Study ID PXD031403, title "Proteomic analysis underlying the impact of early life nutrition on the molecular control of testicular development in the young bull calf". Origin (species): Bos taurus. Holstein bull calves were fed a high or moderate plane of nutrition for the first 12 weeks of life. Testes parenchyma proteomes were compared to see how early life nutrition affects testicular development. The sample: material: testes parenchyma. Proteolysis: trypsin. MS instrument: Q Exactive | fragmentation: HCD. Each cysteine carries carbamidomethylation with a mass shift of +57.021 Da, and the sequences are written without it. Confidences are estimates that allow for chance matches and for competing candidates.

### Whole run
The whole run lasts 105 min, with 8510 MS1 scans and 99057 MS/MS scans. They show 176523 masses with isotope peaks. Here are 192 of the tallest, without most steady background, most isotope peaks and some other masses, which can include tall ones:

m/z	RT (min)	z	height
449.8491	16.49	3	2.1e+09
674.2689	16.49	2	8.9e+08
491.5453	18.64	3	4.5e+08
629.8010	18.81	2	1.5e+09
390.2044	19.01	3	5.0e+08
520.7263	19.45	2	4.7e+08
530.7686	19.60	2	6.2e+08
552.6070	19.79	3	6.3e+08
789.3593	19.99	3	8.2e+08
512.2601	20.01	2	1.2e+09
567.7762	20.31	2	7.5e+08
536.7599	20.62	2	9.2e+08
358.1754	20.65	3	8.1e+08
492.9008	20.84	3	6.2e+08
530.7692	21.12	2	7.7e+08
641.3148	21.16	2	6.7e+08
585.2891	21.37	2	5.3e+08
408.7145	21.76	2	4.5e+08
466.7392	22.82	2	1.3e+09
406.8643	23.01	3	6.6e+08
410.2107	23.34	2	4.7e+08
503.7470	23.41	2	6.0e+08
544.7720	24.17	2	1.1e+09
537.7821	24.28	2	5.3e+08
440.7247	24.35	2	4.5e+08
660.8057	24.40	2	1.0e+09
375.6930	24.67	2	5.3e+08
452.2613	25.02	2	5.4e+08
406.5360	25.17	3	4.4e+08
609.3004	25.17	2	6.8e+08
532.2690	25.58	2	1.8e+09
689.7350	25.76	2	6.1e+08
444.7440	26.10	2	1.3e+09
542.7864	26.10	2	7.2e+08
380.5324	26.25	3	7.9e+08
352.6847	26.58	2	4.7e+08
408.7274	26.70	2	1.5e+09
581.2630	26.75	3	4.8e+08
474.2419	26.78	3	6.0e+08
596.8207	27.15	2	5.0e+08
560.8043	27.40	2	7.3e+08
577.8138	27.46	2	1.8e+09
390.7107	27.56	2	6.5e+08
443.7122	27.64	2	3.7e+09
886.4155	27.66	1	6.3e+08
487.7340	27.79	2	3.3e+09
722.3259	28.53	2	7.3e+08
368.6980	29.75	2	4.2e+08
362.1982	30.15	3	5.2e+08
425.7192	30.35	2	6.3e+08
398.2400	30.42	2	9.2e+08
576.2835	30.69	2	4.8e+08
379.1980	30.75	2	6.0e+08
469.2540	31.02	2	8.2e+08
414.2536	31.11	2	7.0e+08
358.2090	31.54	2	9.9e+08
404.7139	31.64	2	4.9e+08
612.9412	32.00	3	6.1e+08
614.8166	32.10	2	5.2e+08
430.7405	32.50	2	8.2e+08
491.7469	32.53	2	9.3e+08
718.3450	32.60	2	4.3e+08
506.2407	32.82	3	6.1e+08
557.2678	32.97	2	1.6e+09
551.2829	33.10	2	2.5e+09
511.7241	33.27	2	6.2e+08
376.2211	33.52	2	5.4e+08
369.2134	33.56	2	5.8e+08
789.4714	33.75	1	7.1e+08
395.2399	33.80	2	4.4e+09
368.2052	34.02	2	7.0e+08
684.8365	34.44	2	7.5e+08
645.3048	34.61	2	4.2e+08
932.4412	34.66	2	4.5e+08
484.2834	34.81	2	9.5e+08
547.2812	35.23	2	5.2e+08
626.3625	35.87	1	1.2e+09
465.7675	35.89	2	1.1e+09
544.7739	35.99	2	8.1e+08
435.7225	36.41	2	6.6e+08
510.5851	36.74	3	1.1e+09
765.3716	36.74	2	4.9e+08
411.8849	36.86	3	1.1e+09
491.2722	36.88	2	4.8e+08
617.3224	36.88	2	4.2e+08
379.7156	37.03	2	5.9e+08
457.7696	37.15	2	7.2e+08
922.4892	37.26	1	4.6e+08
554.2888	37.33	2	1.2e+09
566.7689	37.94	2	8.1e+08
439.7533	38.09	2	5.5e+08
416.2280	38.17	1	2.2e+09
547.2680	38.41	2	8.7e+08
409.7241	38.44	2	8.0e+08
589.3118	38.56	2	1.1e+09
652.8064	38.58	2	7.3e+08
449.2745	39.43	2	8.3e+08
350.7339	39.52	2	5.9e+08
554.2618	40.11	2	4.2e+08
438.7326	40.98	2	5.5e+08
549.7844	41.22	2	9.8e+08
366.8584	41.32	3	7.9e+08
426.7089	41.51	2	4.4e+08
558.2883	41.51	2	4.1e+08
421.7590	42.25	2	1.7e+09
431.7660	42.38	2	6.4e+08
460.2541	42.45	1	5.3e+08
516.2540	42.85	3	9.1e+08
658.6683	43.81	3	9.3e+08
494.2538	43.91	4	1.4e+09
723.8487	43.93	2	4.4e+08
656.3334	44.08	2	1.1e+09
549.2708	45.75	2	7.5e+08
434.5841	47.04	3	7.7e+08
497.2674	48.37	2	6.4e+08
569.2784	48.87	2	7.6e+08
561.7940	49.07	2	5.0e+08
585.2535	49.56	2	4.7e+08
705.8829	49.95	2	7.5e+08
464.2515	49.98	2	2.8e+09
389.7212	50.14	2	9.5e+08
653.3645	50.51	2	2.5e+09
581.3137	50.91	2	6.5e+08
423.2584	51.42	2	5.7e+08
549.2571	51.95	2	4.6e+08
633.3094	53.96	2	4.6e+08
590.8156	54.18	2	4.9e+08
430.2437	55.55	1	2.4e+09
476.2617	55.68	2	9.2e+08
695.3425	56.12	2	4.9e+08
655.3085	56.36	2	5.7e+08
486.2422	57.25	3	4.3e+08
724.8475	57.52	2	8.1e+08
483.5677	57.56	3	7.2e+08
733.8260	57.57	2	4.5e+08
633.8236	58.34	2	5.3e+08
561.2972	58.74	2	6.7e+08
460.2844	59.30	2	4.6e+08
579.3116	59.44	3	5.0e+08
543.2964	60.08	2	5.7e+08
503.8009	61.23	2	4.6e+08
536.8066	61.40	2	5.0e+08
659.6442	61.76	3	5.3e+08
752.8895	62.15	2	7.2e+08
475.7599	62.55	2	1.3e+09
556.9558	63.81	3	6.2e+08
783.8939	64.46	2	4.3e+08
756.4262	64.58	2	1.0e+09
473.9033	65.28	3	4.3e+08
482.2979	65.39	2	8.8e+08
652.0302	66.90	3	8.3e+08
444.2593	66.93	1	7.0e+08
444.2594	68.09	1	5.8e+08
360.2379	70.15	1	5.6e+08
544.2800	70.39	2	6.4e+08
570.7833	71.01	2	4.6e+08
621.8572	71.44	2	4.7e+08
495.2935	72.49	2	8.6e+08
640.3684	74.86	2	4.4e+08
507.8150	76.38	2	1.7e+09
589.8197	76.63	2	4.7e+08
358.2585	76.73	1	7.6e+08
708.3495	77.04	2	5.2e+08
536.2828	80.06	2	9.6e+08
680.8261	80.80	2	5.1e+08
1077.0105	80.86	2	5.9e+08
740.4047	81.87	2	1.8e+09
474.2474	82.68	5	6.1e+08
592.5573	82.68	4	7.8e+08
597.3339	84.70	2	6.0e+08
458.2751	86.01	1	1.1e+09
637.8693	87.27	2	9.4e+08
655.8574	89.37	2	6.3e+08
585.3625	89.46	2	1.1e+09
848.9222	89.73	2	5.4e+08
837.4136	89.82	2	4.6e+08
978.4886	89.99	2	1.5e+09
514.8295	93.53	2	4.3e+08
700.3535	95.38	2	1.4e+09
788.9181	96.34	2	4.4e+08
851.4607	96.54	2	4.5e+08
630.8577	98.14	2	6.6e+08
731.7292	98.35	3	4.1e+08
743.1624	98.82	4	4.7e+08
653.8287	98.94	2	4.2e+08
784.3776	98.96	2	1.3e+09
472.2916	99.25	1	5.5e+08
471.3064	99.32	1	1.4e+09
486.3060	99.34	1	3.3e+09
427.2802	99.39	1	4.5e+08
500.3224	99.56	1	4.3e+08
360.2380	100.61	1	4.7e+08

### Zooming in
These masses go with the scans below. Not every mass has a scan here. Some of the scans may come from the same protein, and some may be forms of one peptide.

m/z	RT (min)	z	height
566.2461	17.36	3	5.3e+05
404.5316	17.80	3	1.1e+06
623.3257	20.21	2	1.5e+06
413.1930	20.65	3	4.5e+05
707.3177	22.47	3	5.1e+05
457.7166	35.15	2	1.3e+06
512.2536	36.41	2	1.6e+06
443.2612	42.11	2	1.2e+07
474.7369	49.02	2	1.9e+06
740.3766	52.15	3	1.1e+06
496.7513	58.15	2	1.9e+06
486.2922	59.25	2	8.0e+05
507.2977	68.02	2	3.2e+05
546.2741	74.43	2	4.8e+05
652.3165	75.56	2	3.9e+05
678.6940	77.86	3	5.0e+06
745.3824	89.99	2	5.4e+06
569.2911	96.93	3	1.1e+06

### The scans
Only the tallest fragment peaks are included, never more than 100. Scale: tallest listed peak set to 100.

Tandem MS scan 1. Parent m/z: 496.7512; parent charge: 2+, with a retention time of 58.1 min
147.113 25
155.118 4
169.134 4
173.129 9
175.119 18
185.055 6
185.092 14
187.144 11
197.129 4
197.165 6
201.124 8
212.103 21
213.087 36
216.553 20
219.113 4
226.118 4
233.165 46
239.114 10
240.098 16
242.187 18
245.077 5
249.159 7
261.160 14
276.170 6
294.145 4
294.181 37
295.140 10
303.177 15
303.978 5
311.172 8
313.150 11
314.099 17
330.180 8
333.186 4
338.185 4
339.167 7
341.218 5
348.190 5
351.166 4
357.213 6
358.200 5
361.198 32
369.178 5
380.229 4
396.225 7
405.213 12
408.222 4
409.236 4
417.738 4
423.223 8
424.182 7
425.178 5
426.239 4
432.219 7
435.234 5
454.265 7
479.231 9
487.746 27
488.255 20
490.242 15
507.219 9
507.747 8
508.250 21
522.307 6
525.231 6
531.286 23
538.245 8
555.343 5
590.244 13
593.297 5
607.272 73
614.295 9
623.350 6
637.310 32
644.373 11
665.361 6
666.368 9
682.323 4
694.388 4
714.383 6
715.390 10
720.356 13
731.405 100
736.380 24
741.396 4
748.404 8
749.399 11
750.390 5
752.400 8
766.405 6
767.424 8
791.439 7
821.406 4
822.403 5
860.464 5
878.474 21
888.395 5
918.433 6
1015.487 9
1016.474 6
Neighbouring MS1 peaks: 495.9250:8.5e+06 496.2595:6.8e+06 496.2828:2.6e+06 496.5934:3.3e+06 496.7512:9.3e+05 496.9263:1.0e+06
Ions assigned: y1+ 175.12, b2-H2O+ 239.11, b2-NH3+ 240.10, b3-H2O+ 338.19, b3-NH3+ 339.17, y2+ 361.20, precursor-H2O++ 487.75, y3+ 490.24, b5-H2O+ 614.30, y4+ 637.31, y5+ 736.38
Putative IDs: {"QQVFEWR": 0.98}
Source protein: Alpha-L-iduronidase (IDUA, E1BDR2)

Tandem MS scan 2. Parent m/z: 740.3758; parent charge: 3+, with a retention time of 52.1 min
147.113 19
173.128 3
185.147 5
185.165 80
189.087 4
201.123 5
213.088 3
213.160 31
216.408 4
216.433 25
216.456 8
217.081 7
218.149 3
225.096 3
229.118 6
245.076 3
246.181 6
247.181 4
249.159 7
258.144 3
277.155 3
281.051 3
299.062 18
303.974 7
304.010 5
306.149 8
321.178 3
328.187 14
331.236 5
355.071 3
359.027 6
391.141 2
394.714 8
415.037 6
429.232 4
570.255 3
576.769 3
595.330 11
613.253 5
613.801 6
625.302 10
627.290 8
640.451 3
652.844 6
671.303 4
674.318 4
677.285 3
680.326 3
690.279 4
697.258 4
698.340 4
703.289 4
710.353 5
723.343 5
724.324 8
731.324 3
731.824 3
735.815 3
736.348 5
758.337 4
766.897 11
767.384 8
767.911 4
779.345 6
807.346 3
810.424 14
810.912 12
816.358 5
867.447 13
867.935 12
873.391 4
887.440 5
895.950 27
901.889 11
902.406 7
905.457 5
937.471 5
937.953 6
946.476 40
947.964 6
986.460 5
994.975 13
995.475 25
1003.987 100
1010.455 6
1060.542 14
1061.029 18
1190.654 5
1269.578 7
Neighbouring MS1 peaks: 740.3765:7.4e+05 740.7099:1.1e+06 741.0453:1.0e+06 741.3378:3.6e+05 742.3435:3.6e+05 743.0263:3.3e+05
Ions assigned: y1+ 147.11, internal SL-CO 173.13, a2+ 185.17, internal DT-CO 189.09, internal SL 201.12, b2+ 213.16, internal DT 217.08, internal LD 229.12, y2+ 246.18, b3+ 328.19, b4+ 429.23, y12++ 595.33, y13++ 652.84, y14++ 710.35, y15++ 766.90, y16++ 810.42, y17++ 867.45, y18-NH3++ 887.44, y18++ 895.95, y19-H2O++ 937.47, y19-NH3++ 937.95, y19++ 946.48, y20-H2O++ 994.98, y20-NH3++ 995.48, y20++ 1003.99
Putative IDs: {"VLDTGNSLDDGREASATGTLVK": 0.99}
Source protein: Microtubule actin crosslinking factor 1 (MACF1, A0AAA9S484)

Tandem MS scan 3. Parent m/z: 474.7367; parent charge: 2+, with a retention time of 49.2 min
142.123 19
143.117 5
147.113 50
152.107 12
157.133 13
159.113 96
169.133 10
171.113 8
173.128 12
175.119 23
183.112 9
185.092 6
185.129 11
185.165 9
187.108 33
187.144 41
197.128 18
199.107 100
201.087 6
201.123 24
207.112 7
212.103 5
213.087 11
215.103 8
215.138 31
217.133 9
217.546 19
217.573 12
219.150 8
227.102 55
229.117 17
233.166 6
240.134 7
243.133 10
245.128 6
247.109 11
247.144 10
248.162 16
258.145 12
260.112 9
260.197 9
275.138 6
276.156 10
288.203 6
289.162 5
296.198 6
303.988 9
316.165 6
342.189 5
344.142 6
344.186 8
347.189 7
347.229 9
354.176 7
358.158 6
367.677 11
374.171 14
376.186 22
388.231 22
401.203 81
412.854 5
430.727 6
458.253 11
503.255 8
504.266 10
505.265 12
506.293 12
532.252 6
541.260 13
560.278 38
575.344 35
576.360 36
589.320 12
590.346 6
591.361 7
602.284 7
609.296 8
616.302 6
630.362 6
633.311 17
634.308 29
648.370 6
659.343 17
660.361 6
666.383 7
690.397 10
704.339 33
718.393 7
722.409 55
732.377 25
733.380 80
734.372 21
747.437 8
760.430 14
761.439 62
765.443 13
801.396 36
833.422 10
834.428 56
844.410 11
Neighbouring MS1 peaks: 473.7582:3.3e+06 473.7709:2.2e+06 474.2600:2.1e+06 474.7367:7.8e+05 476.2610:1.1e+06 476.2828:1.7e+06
Ions assigned: y1+ 147.11, a2+ 217.13, b2+ 245.13, y2-H2O+ 258.15, y2+ 276.16, y3+ 347.19, y7++ 401.20, y5+ 589.32, b5+ 602.28, y6+ 704.34, y7+ 801.40
Putative IDs: {"FPDLEAEK": 0.90}
Source protein: Coiled-coil domain-containing protein 25 (CCDC25, Q3SZX8)

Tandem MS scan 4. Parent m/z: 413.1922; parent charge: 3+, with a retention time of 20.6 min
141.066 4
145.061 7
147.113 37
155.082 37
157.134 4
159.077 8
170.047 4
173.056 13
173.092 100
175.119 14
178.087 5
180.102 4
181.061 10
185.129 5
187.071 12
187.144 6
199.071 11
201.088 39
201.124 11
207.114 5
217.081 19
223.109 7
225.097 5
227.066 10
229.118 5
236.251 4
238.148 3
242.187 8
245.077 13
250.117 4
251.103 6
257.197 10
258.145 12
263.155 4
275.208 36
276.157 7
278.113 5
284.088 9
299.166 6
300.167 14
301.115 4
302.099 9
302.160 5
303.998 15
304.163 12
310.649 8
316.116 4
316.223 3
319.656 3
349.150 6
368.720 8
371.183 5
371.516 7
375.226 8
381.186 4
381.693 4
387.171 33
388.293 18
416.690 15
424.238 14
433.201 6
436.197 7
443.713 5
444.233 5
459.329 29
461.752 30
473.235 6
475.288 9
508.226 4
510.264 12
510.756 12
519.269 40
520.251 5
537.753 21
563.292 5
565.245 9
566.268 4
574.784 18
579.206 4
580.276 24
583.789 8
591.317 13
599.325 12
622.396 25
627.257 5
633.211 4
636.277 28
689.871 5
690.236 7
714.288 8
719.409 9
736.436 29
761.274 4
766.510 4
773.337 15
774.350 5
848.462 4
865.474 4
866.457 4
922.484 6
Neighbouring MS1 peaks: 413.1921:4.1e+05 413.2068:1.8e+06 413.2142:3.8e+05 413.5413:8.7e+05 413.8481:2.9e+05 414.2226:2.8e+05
Ions assigned: y1+ 175.12, a2+ 223.11, b2+ 251.10, y6++ 387.17, y3+ 436.20, y7++ 443.71, y9++ 537.75, y4+ 565.25, y5+ 636.28, y6+ 773.34
Putative IDs: {"YSTLHAECTR": 0.90}
Source protein: Microtubule actin crosslinking factor 1 (MACF1, A0AAA9S484)

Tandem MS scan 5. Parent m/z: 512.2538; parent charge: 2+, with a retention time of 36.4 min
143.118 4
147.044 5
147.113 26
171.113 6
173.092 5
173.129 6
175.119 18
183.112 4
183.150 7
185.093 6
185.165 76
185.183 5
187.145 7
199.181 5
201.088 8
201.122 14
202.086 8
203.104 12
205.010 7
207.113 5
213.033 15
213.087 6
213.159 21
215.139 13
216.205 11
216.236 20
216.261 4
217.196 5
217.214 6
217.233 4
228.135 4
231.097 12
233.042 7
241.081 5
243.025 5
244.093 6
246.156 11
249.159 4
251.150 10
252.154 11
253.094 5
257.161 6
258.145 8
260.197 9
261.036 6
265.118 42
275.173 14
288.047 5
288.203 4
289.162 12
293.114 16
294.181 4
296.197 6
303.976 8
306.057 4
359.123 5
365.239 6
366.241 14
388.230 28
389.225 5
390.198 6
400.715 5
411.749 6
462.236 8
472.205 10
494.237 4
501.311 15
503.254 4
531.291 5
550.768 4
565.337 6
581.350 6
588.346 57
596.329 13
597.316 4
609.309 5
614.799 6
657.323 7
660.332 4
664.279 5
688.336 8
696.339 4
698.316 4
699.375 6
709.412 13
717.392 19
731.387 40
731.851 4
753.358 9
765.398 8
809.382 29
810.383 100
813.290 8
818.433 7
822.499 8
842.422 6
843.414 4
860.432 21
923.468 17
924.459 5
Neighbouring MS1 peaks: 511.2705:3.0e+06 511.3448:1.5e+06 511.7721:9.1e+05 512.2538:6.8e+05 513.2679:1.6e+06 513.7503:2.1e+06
Ions assigned: y1+ 147.11, y2+ 260.20, a2+ 265.12, b2+ 293.11, precursor-H2O++ 503.25, y6+ 731.39, y7-H2O+ 842.42, y7-NH3+ 843.41, y7+ 860.43
Putative IDs: {"YENEDLIK": 0.95}
Source protein: Coiled-coil domain-containing protein 25 (CCDC25, Q3SZX8)

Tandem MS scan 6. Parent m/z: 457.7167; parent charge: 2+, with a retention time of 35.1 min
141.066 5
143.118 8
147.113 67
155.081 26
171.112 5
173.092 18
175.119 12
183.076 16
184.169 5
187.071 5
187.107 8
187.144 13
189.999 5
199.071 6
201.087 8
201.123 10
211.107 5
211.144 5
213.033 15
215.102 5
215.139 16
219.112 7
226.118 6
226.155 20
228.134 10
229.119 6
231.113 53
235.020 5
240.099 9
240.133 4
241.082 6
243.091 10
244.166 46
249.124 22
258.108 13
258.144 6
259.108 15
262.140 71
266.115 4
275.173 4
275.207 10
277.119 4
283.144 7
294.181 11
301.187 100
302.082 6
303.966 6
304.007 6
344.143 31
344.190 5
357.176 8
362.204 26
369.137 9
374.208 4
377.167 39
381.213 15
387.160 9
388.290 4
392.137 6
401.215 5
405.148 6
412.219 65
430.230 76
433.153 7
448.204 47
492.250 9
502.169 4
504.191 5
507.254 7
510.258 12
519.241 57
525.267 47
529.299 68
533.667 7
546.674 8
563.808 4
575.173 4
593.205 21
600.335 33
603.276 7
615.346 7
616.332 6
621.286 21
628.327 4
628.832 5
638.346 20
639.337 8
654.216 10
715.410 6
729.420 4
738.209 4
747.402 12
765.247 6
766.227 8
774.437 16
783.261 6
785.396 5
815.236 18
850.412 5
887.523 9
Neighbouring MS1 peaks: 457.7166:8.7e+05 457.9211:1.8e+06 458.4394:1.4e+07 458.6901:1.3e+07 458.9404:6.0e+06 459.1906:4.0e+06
Ions assigned: y1+ 147.11, a2+ 249.12, b2-H2O+ 259.11, b2+ 277.12, y2+ 294.18, y3+ 381.21, y4-H2O+ 492.25, y4+ 510.26, y5-NH3+ 621.29
Putative IDs: {"EFQESFK": 0.85}
Source protein: Microtubule actin crosslinking factor 1 (MACF1, A0AAA9S484)

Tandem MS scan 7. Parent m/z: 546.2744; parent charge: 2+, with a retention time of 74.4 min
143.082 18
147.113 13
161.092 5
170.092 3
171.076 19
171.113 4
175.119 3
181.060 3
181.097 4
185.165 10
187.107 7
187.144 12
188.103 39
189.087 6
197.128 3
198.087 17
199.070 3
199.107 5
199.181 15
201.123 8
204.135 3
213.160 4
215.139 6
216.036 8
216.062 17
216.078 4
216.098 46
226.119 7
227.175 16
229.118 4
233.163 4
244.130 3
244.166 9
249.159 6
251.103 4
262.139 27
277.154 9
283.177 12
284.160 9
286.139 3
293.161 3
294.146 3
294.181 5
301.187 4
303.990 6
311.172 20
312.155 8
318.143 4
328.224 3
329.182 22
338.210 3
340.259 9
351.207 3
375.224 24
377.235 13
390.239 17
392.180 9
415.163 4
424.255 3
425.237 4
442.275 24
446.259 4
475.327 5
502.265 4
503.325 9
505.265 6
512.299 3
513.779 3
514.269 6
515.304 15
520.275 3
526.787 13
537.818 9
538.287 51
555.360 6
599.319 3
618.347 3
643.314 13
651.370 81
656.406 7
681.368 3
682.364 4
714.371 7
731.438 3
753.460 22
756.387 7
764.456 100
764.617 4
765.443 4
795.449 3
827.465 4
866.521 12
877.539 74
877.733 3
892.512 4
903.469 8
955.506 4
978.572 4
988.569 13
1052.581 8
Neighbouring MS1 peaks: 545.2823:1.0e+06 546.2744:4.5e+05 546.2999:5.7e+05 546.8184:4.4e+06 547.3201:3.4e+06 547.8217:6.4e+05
Ions assigned: y1+ 147.11, a2+ 161.09, b2-H2O+ 171.08, y2-NH3+ 187.11, b2+ 189.09, y2+ 204.14, b3-H2O+ 318.14, y3+ 351.21, y4+ 514.27, y5+ 643.31, y6+ 756.39, y7+ 903.47
Putative IDs: {"STFIEYFGK": 0.90}
Source protein: MMAA protein (MMAA, A6QQI8)
Probably mixed in: NTLIIYLDK (2+, m/z 546.82): b2+ 216.10, y2+ 262.14, b3+ 329.18, y3+ 375.22, y4+ 538.29, y5+ 651.37, y6+ 764.46, y7+ 877.54

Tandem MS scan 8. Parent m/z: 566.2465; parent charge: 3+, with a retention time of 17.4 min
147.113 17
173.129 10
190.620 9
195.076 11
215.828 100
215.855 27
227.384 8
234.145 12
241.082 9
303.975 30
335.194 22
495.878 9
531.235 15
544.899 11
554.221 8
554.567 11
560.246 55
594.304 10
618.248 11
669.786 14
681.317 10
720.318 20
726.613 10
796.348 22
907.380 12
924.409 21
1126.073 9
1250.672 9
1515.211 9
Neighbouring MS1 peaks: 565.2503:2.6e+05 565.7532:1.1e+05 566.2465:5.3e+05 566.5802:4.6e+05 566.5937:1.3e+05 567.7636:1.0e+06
Ions assigned: y1+ 147.11, y2+ 234.15, b2-NH3+ 241.08, y3+ 335.19, y9++ 531.24, precursor-H2O+++ 560.25, b5-H2O+ 618.25, y11++ 669.79, y6+ 681.32, y12++ 720.32, y7+ 796.35, y8-NH3+ 907.38, y8+ 924.41
Putative IDs: {"QETNYHQDSCVTSK": 0.99}
Source protein: Microtubule actin crosslinking factor 1 (MACF1, A0AAA9S484)

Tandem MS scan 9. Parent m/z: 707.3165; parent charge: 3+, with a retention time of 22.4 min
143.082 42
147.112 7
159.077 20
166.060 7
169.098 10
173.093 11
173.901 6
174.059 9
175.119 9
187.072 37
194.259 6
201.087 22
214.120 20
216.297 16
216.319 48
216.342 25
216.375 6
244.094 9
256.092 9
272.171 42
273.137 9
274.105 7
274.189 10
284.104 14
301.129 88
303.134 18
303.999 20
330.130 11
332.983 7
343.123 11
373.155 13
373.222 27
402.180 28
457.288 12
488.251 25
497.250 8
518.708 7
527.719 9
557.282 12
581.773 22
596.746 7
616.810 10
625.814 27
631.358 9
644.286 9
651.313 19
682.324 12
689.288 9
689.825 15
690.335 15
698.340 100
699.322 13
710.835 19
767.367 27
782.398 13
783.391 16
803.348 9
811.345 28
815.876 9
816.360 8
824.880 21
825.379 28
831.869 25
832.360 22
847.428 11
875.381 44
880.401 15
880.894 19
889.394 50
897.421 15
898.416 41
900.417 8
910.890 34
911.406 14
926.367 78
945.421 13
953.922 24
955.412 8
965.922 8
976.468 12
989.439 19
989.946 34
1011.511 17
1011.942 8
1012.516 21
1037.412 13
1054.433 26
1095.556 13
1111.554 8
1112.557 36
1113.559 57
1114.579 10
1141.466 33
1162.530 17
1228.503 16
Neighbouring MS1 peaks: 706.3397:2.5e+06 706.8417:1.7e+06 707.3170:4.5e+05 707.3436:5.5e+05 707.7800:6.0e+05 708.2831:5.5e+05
Ions assigned: b2+ 143.08, y1+ 147.11, b3+ 214.12, y4+ 457.29, y11++ 581.77, y6+ 631.36, y15++ 767.37, y16-H2O++ 815.88, y16-NH3++ 816.36, y16++ 824.88, y16++ isotope 825.38, y8+ 847.43, y17-H2O++ 880.40, y17-NH3++ 880.89, y17++ 889.39, y18-NH3++ 945.42, y18++ 953.92, y9+ 976.47, y19++ 989.44, y19++ isotope 989.95, y11+ 1162.53
Putative IDs: {"AAAEEDNGSIGEETDSSPGRK": 0.99}
Source protein: Stromal interaction molecule 1 (STIM1, Q58CP9)
Probably mixed in: DASSQDCYDTPR (2+, m/z 707.78): y1+ 175.12, b2+ 187.07, y2+ 272.17, b3+ 274.11, y3+ 373.22, y4+ 488.25, y5+ 651.31, y6+ 811.35, y7+ 926.37, y8+ 1054.43, y9+ 1141.47

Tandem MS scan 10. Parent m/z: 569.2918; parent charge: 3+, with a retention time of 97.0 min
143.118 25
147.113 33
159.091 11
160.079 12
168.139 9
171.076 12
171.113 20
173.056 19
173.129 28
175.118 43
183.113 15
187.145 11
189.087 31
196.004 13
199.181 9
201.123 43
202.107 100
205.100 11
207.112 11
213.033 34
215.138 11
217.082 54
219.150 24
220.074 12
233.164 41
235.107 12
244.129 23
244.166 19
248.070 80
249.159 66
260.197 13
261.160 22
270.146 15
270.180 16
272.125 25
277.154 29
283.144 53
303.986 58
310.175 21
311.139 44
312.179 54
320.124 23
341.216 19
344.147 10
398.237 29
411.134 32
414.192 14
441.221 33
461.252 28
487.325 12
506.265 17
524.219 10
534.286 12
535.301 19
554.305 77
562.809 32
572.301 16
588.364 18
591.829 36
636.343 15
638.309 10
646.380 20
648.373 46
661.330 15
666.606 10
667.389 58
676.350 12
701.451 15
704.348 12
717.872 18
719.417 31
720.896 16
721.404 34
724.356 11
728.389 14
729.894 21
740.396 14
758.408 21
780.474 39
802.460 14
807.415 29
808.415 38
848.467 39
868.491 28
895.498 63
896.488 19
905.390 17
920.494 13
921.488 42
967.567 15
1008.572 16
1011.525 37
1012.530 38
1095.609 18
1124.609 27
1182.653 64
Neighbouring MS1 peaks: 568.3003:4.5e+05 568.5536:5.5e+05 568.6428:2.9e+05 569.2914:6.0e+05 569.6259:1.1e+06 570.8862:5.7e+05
Ions assigned: y1+ 147.11, y3++ 171.11, b2+ 173.06, a3+ 244.13, y2+ 244.17, b3+ 272.13, y3+ 341.22, y4+ 398.24, y9++ 506.27, y5+ 535.30, y10++ 562.81, y11++ 636.34, y6+ 648.37, y12++ 717.87, y7+ 719.42, y13-H2O++ 758.41, y8+ 848.47, y9+ 1011.53, y9+ isotope 1012.53, y10+ 1124.61
Putative IDs: {"DGVYFLYEALHGPPK": 0.99}
Source protein: Adenylosuccinate synthetase isozyme 2 (ADSS2, A7MBG0)
Probably mixed in: SCYLSSLDLLLEHR (3+, m/z 569.29): y1+ 175.12, b2+ 248.07, y2+ 312.18, b3+ 411.13, y3+ 441.22, b4+ 524.22, y4+ 554.31, y5+ 667.39, y6+ 780.47, y7+ 895.50, y9+ 1095.61, y10+ 1182.65

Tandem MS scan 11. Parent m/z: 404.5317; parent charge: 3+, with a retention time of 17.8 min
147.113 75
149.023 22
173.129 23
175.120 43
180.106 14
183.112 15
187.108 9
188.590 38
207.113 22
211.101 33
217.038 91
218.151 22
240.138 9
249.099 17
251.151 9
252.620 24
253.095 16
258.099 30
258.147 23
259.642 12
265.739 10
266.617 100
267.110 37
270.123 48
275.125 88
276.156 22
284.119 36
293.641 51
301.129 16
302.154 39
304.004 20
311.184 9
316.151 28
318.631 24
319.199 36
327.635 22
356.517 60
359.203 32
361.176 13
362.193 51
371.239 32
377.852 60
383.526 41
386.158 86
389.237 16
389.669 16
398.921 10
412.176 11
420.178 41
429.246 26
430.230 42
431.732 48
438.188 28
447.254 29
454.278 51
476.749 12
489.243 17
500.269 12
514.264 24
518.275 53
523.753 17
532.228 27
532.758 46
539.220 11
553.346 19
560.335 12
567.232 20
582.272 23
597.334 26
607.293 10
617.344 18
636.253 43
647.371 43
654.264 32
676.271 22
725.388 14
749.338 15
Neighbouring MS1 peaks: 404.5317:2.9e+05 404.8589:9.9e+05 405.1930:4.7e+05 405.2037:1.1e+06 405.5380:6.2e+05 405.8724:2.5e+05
Ions assigned: y1+ 147.11, a2+ 207.11, y2-H2O+ 258.15, y2+ 276.16, y3+ 389.24, b7++ 412.18, y7++ 431.73, y8++ 489.24, y9-H2O++ 523.75, y9++ 532.76, y5+ 597.33, y6+ 725.39
Putative IDs: {"FSDHQAHIEK": 0.90}
Source protein: Microtubule actin crosslinking factor 1 (MACF1, A0AAA9S484)

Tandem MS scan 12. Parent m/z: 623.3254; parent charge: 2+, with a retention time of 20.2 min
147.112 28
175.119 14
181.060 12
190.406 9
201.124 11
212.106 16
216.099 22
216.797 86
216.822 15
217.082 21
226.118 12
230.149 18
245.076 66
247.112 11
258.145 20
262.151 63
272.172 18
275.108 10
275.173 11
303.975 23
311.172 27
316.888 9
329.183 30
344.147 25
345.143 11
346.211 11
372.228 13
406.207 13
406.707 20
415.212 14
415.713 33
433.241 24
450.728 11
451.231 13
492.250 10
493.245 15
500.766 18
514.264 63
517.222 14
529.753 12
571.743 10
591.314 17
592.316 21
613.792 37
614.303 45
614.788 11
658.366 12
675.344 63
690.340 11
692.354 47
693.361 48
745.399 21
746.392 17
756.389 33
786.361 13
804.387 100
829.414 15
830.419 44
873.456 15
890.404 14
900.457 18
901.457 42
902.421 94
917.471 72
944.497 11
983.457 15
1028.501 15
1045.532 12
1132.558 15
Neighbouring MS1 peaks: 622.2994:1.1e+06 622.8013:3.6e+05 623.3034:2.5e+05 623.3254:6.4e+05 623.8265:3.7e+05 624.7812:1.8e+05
Ions assigned: y1+ 147.11, b2+ 201.12, y2-NH3+ 258.15, y2+ 275.17, b3-H2O+ 311.17, b3+ 329.18, y3+ 346.21, y4+ 433.24, y8-NH3++ 450.73, y9-H2O++ 514.26, y6+ 675.34, y7+ 804.39, y8+ 917.47, y9-NH3+ 1028.50, y9+ 1045.53, y10+ 1132.56
Putative IDs: {"LSQIENQSAQK": 0.99}
Source protein: Microtubule actin crosslinking factor 1 (MACF1, A0AAA9S484)
Probably mixed in: DEVAHTVTESR (2+, m/z 622.30): y1+ 175.12, b2+ 245.08, y2+ 262.15, b3+ 344.15, y5+ 591.31, y6+ 692.35, y7+ 829.41, y8+ 900.46

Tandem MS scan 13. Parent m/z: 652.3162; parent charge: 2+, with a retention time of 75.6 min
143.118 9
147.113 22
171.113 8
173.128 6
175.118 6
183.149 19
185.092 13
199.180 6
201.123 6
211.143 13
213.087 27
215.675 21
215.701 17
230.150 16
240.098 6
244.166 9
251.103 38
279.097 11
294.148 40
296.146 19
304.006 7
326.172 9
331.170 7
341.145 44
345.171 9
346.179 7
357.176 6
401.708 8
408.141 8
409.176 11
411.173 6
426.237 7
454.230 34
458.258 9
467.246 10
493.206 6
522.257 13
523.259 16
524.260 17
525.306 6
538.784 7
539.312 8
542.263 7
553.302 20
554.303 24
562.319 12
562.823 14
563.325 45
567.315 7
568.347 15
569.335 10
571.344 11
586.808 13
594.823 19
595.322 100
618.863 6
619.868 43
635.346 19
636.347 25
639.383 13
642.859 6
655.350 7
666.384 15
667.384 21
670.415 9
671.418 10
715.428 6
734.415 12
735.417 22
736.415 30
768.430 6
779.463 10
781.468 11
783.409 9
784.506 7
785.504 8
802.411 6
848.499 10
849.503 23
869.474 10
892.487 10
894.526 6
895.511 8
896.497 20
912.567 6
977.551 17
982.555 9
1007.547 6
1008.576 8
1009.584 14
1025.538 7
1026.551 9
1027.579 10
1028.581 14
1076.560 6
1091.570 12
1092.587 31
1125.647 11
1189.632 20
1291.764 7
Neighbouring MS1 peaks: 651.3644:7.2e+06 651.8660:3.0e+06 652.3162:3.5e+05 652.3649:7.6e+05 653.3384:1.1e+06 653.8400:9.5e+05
Ions assigned: y1+ 147.11, a2+ 251.10, b2+ 279.10, b3+ 408.14, y4-H2O+ 524.26, y4+ 542.26, y5+ 655.35, y6+ 783.41, y7+ 896.50, y8+ 1025.54
Putative IDs: {"DYELQLMTYK": 0.90}
Source protein: Microtubule actin crosslinking factor 1 (MACF1, A0AAA9S484)
Probably mixed in: IPDQLVILDM[+15.9949]K (2+, m/z 650.86): b2+ 211.14, y2+ 294.15, b3+ 326.17, y3+ 409.18, b4+ 454.23, y4+ 522.26, b5+ 567.32, y5+ 635.35, b6+ 666.38, y6+ 734.42, b7+ 779.46

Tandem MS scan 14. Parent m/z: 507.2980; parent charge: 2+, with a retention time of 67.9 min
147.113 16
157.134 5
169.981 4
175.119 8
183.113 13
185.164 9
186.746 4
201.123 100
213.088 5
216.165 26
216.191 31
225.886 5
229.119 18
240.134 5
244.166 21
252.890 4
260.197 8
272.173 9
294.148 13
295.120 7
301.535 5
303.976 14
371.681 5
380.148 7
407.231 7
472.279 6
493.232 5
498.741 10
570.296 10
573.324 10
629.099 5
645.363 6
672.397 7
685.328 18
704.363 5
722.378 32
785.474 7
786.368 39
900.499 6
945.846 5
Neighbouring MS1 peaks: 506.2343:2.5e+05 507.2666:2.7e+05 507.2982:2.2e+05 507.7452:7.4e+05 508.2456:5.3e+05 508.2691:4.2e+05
Ions assigned: y1+ 147.11, a2+ 201.12, b2+ 229.12, y2+ 260.20, y4+ 472.28, y5+ 573.32, y6+ 672.40, y7+ 785.47, y8+ 900.50
Putative IDs: {"LDLVTPDLK": 0.99}
Source protein: Microtubule actin crosslinking factor 1 (MACF1, A0AAA9S484)

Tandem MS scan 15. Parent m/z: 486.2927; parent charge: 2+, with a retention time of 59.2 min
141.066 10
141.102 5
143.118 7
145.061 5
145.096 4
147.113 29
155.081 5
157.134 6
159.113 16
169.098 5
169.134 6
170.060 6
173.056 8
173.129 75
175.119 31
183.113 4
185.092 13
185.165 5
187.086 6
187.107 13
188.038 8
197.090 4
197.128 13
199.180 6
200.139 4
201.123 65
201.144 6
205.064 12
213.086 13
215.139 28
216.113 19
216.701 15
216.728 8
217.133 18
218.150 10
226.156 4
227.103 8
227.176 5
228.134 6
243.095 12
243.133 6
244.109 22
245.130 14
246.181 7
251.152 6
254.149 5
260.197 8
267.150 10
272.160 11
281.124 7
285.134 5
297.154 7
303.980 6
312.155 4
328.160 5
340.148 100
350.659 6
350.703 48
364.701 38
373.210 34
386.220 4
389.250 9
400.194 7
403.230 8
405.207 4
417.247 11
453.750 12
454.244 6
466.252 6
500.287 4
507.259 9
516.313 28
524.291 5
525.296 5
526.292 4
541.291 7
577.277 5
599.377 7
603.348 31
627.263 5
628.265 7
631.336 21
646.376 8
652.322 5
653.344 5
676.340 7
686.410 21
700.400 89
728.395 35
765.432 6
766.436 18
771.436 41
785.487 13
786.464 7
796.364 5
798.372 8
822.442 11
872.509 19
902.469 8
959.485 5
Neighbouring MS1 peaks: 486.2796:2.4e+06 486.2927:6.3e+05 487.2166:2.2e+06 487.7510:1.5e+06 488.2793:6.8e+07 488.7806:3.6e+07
Ions assigned: y1+ 147.11, a2+ 159.11, b2-H2O+ 169.10, b2+ 187.11, b4+ 373.21, b6+ 599.38, y6+ 686.41, y7+ 785.49, y8+ 872.51
Putative IDs: {"VSVSLLPEK": 0.90}
Source protein: Microtubule actin crosslinking factor 1 (MACF1, A0AAA9S484)

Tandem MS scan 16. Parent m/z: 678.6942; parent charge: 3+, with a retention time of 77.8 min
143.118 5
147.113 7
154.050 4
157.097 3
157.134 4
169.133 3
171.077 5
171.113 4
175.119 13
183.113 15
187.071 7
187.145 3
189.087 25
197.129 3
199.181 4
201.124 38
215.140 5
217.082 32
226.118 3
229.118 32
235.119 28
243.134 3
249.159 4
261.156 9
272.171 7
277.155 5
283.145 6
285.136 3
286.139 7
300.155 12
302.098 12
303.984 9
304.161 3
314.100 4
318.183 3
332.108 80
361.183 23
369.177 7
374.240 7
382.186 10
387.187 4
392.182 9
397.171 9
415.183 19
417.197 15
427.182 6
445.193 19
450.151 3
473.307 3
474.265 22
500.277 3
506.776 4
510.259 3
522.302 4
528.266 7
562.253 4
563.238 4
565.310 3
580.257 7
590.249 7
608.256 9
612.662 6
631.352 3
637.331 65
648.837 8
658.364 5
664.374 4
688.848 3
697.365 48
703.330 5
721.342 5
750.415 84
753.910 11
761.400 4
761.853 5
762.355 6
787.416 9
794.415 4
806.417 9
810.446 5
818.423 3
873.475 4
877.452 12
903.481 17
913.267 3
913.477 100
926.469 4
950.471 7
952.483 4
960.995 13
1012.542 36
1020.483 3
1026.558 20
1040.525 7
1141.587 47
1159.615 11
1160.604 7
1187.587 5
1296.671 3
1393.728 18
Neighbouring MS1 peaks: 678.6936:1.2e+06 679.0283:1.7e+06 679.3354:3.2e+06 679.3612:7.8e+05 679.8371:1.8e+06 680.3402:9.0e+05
Ions assigned: y1+ 147.11, a2+ 201.12, b2+ 229.12, y2+ 261.16, b3+ 286.14, internal GEI 300.16, internal DGE 302.10, y3+ 374.24, internal PHF 382.19, a4+ 387.19, b4-H2O+ 397.17, b4+ 415.18, y4+ 473.31, y9++ 506.78, b5-H2O+ 510.26, b5+ 528.27, y11++ 648.84, y12-NH3++ 688.85, y12++ 697.37, y13++ 753.91, y14++ 810.45, y16++ 903.48, y17-NH3++ 952.48, y17++ 961.00, y9+ 1012.54, y10+ 1159.62, y11+ 1296.67, y12+ 1393.73
Putative IDs: {"LDGEIIPHFPANQEVLNK": 0.99}
Source protein: Adenylosuccinate synthetase isozyme 2 (ADSS2, A7MBG0)
Probably mixed in: SEDLYLYLGER (2+, m/z 679.34): y1+ 175.12, b2+ 217.08, y2+ 304.16, b3+ 332.11, y3+ 361.18, b4+ 445.19, y4+ 474.27, b5+ 608.26, y5+ 637.33, b6+ 721.34, y6+ 750.42, y7+ 913.48, y8+ 1026.56, y9+ 1141.59

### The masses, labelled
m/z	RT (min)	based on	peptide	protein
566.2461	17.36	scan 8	QETNYHQDSCVTSK	MACF1
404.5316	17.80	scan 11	FSDHQAHIEK	MACF1
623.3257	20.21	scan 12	LSQIENQSAQK	MACF1
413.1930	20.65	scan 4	YSTLHAECTR	MACF1
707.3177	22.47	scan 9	AAAEEDNGSIGEETDSSPGRK	STIM1
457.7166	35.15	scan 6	EFQESFK	MACF1
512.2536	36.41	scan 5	YENEDLIK	CCDC25
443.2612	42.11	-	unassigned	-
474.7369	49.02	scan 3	FPDLEAEK	CCDC25
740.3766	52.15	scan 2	VLDTGNSLDDGREASATGTLVK	MACF1
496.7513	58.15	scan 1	QQVFEWR	IDUA
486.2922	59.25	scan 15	VSVSLLPEK	MACF1
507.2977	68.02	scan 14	LDLVTPDLK	MACF1
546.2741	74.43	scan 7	STFIEYFGK	MMAA
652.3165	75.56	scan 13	DYELQLMTYK	MACF1
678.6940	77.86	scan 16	LDGEIIPHFPANQEVLNK	ADSS2
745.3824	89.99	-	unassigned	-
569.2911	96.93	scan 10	DGVYFLYEALHGPPK	ADSS2

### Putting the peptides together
- Scans 2, 4, 6, 8, 11, 12, 13, 14 and 15: 9 peptides of Microtubule actin crosslinking factor 1 (MACF1, A0AAA9S484). These scans cover residues 1307-1316, 2526-2534, 2729-2738, 2776-2786, 3082-3095, 3205-3213, 3872-3893, 3903-3912 and 4942-4948 of its 7426 residues.
- Scans 3 and 5: 2 peptides of Coiled-coil domain-containing protein 25 (CCDC25, Q3SZX8). These scans cover residues 24-31 and 141-148 of its 208 residues.
- Scans 10 and 16: 2 peptides of Adenylosuccinate synthetase isozyme 2 (ADSS2, A7MBG0). These scans cover residues 233-247 and 380-397 of its 456 residues.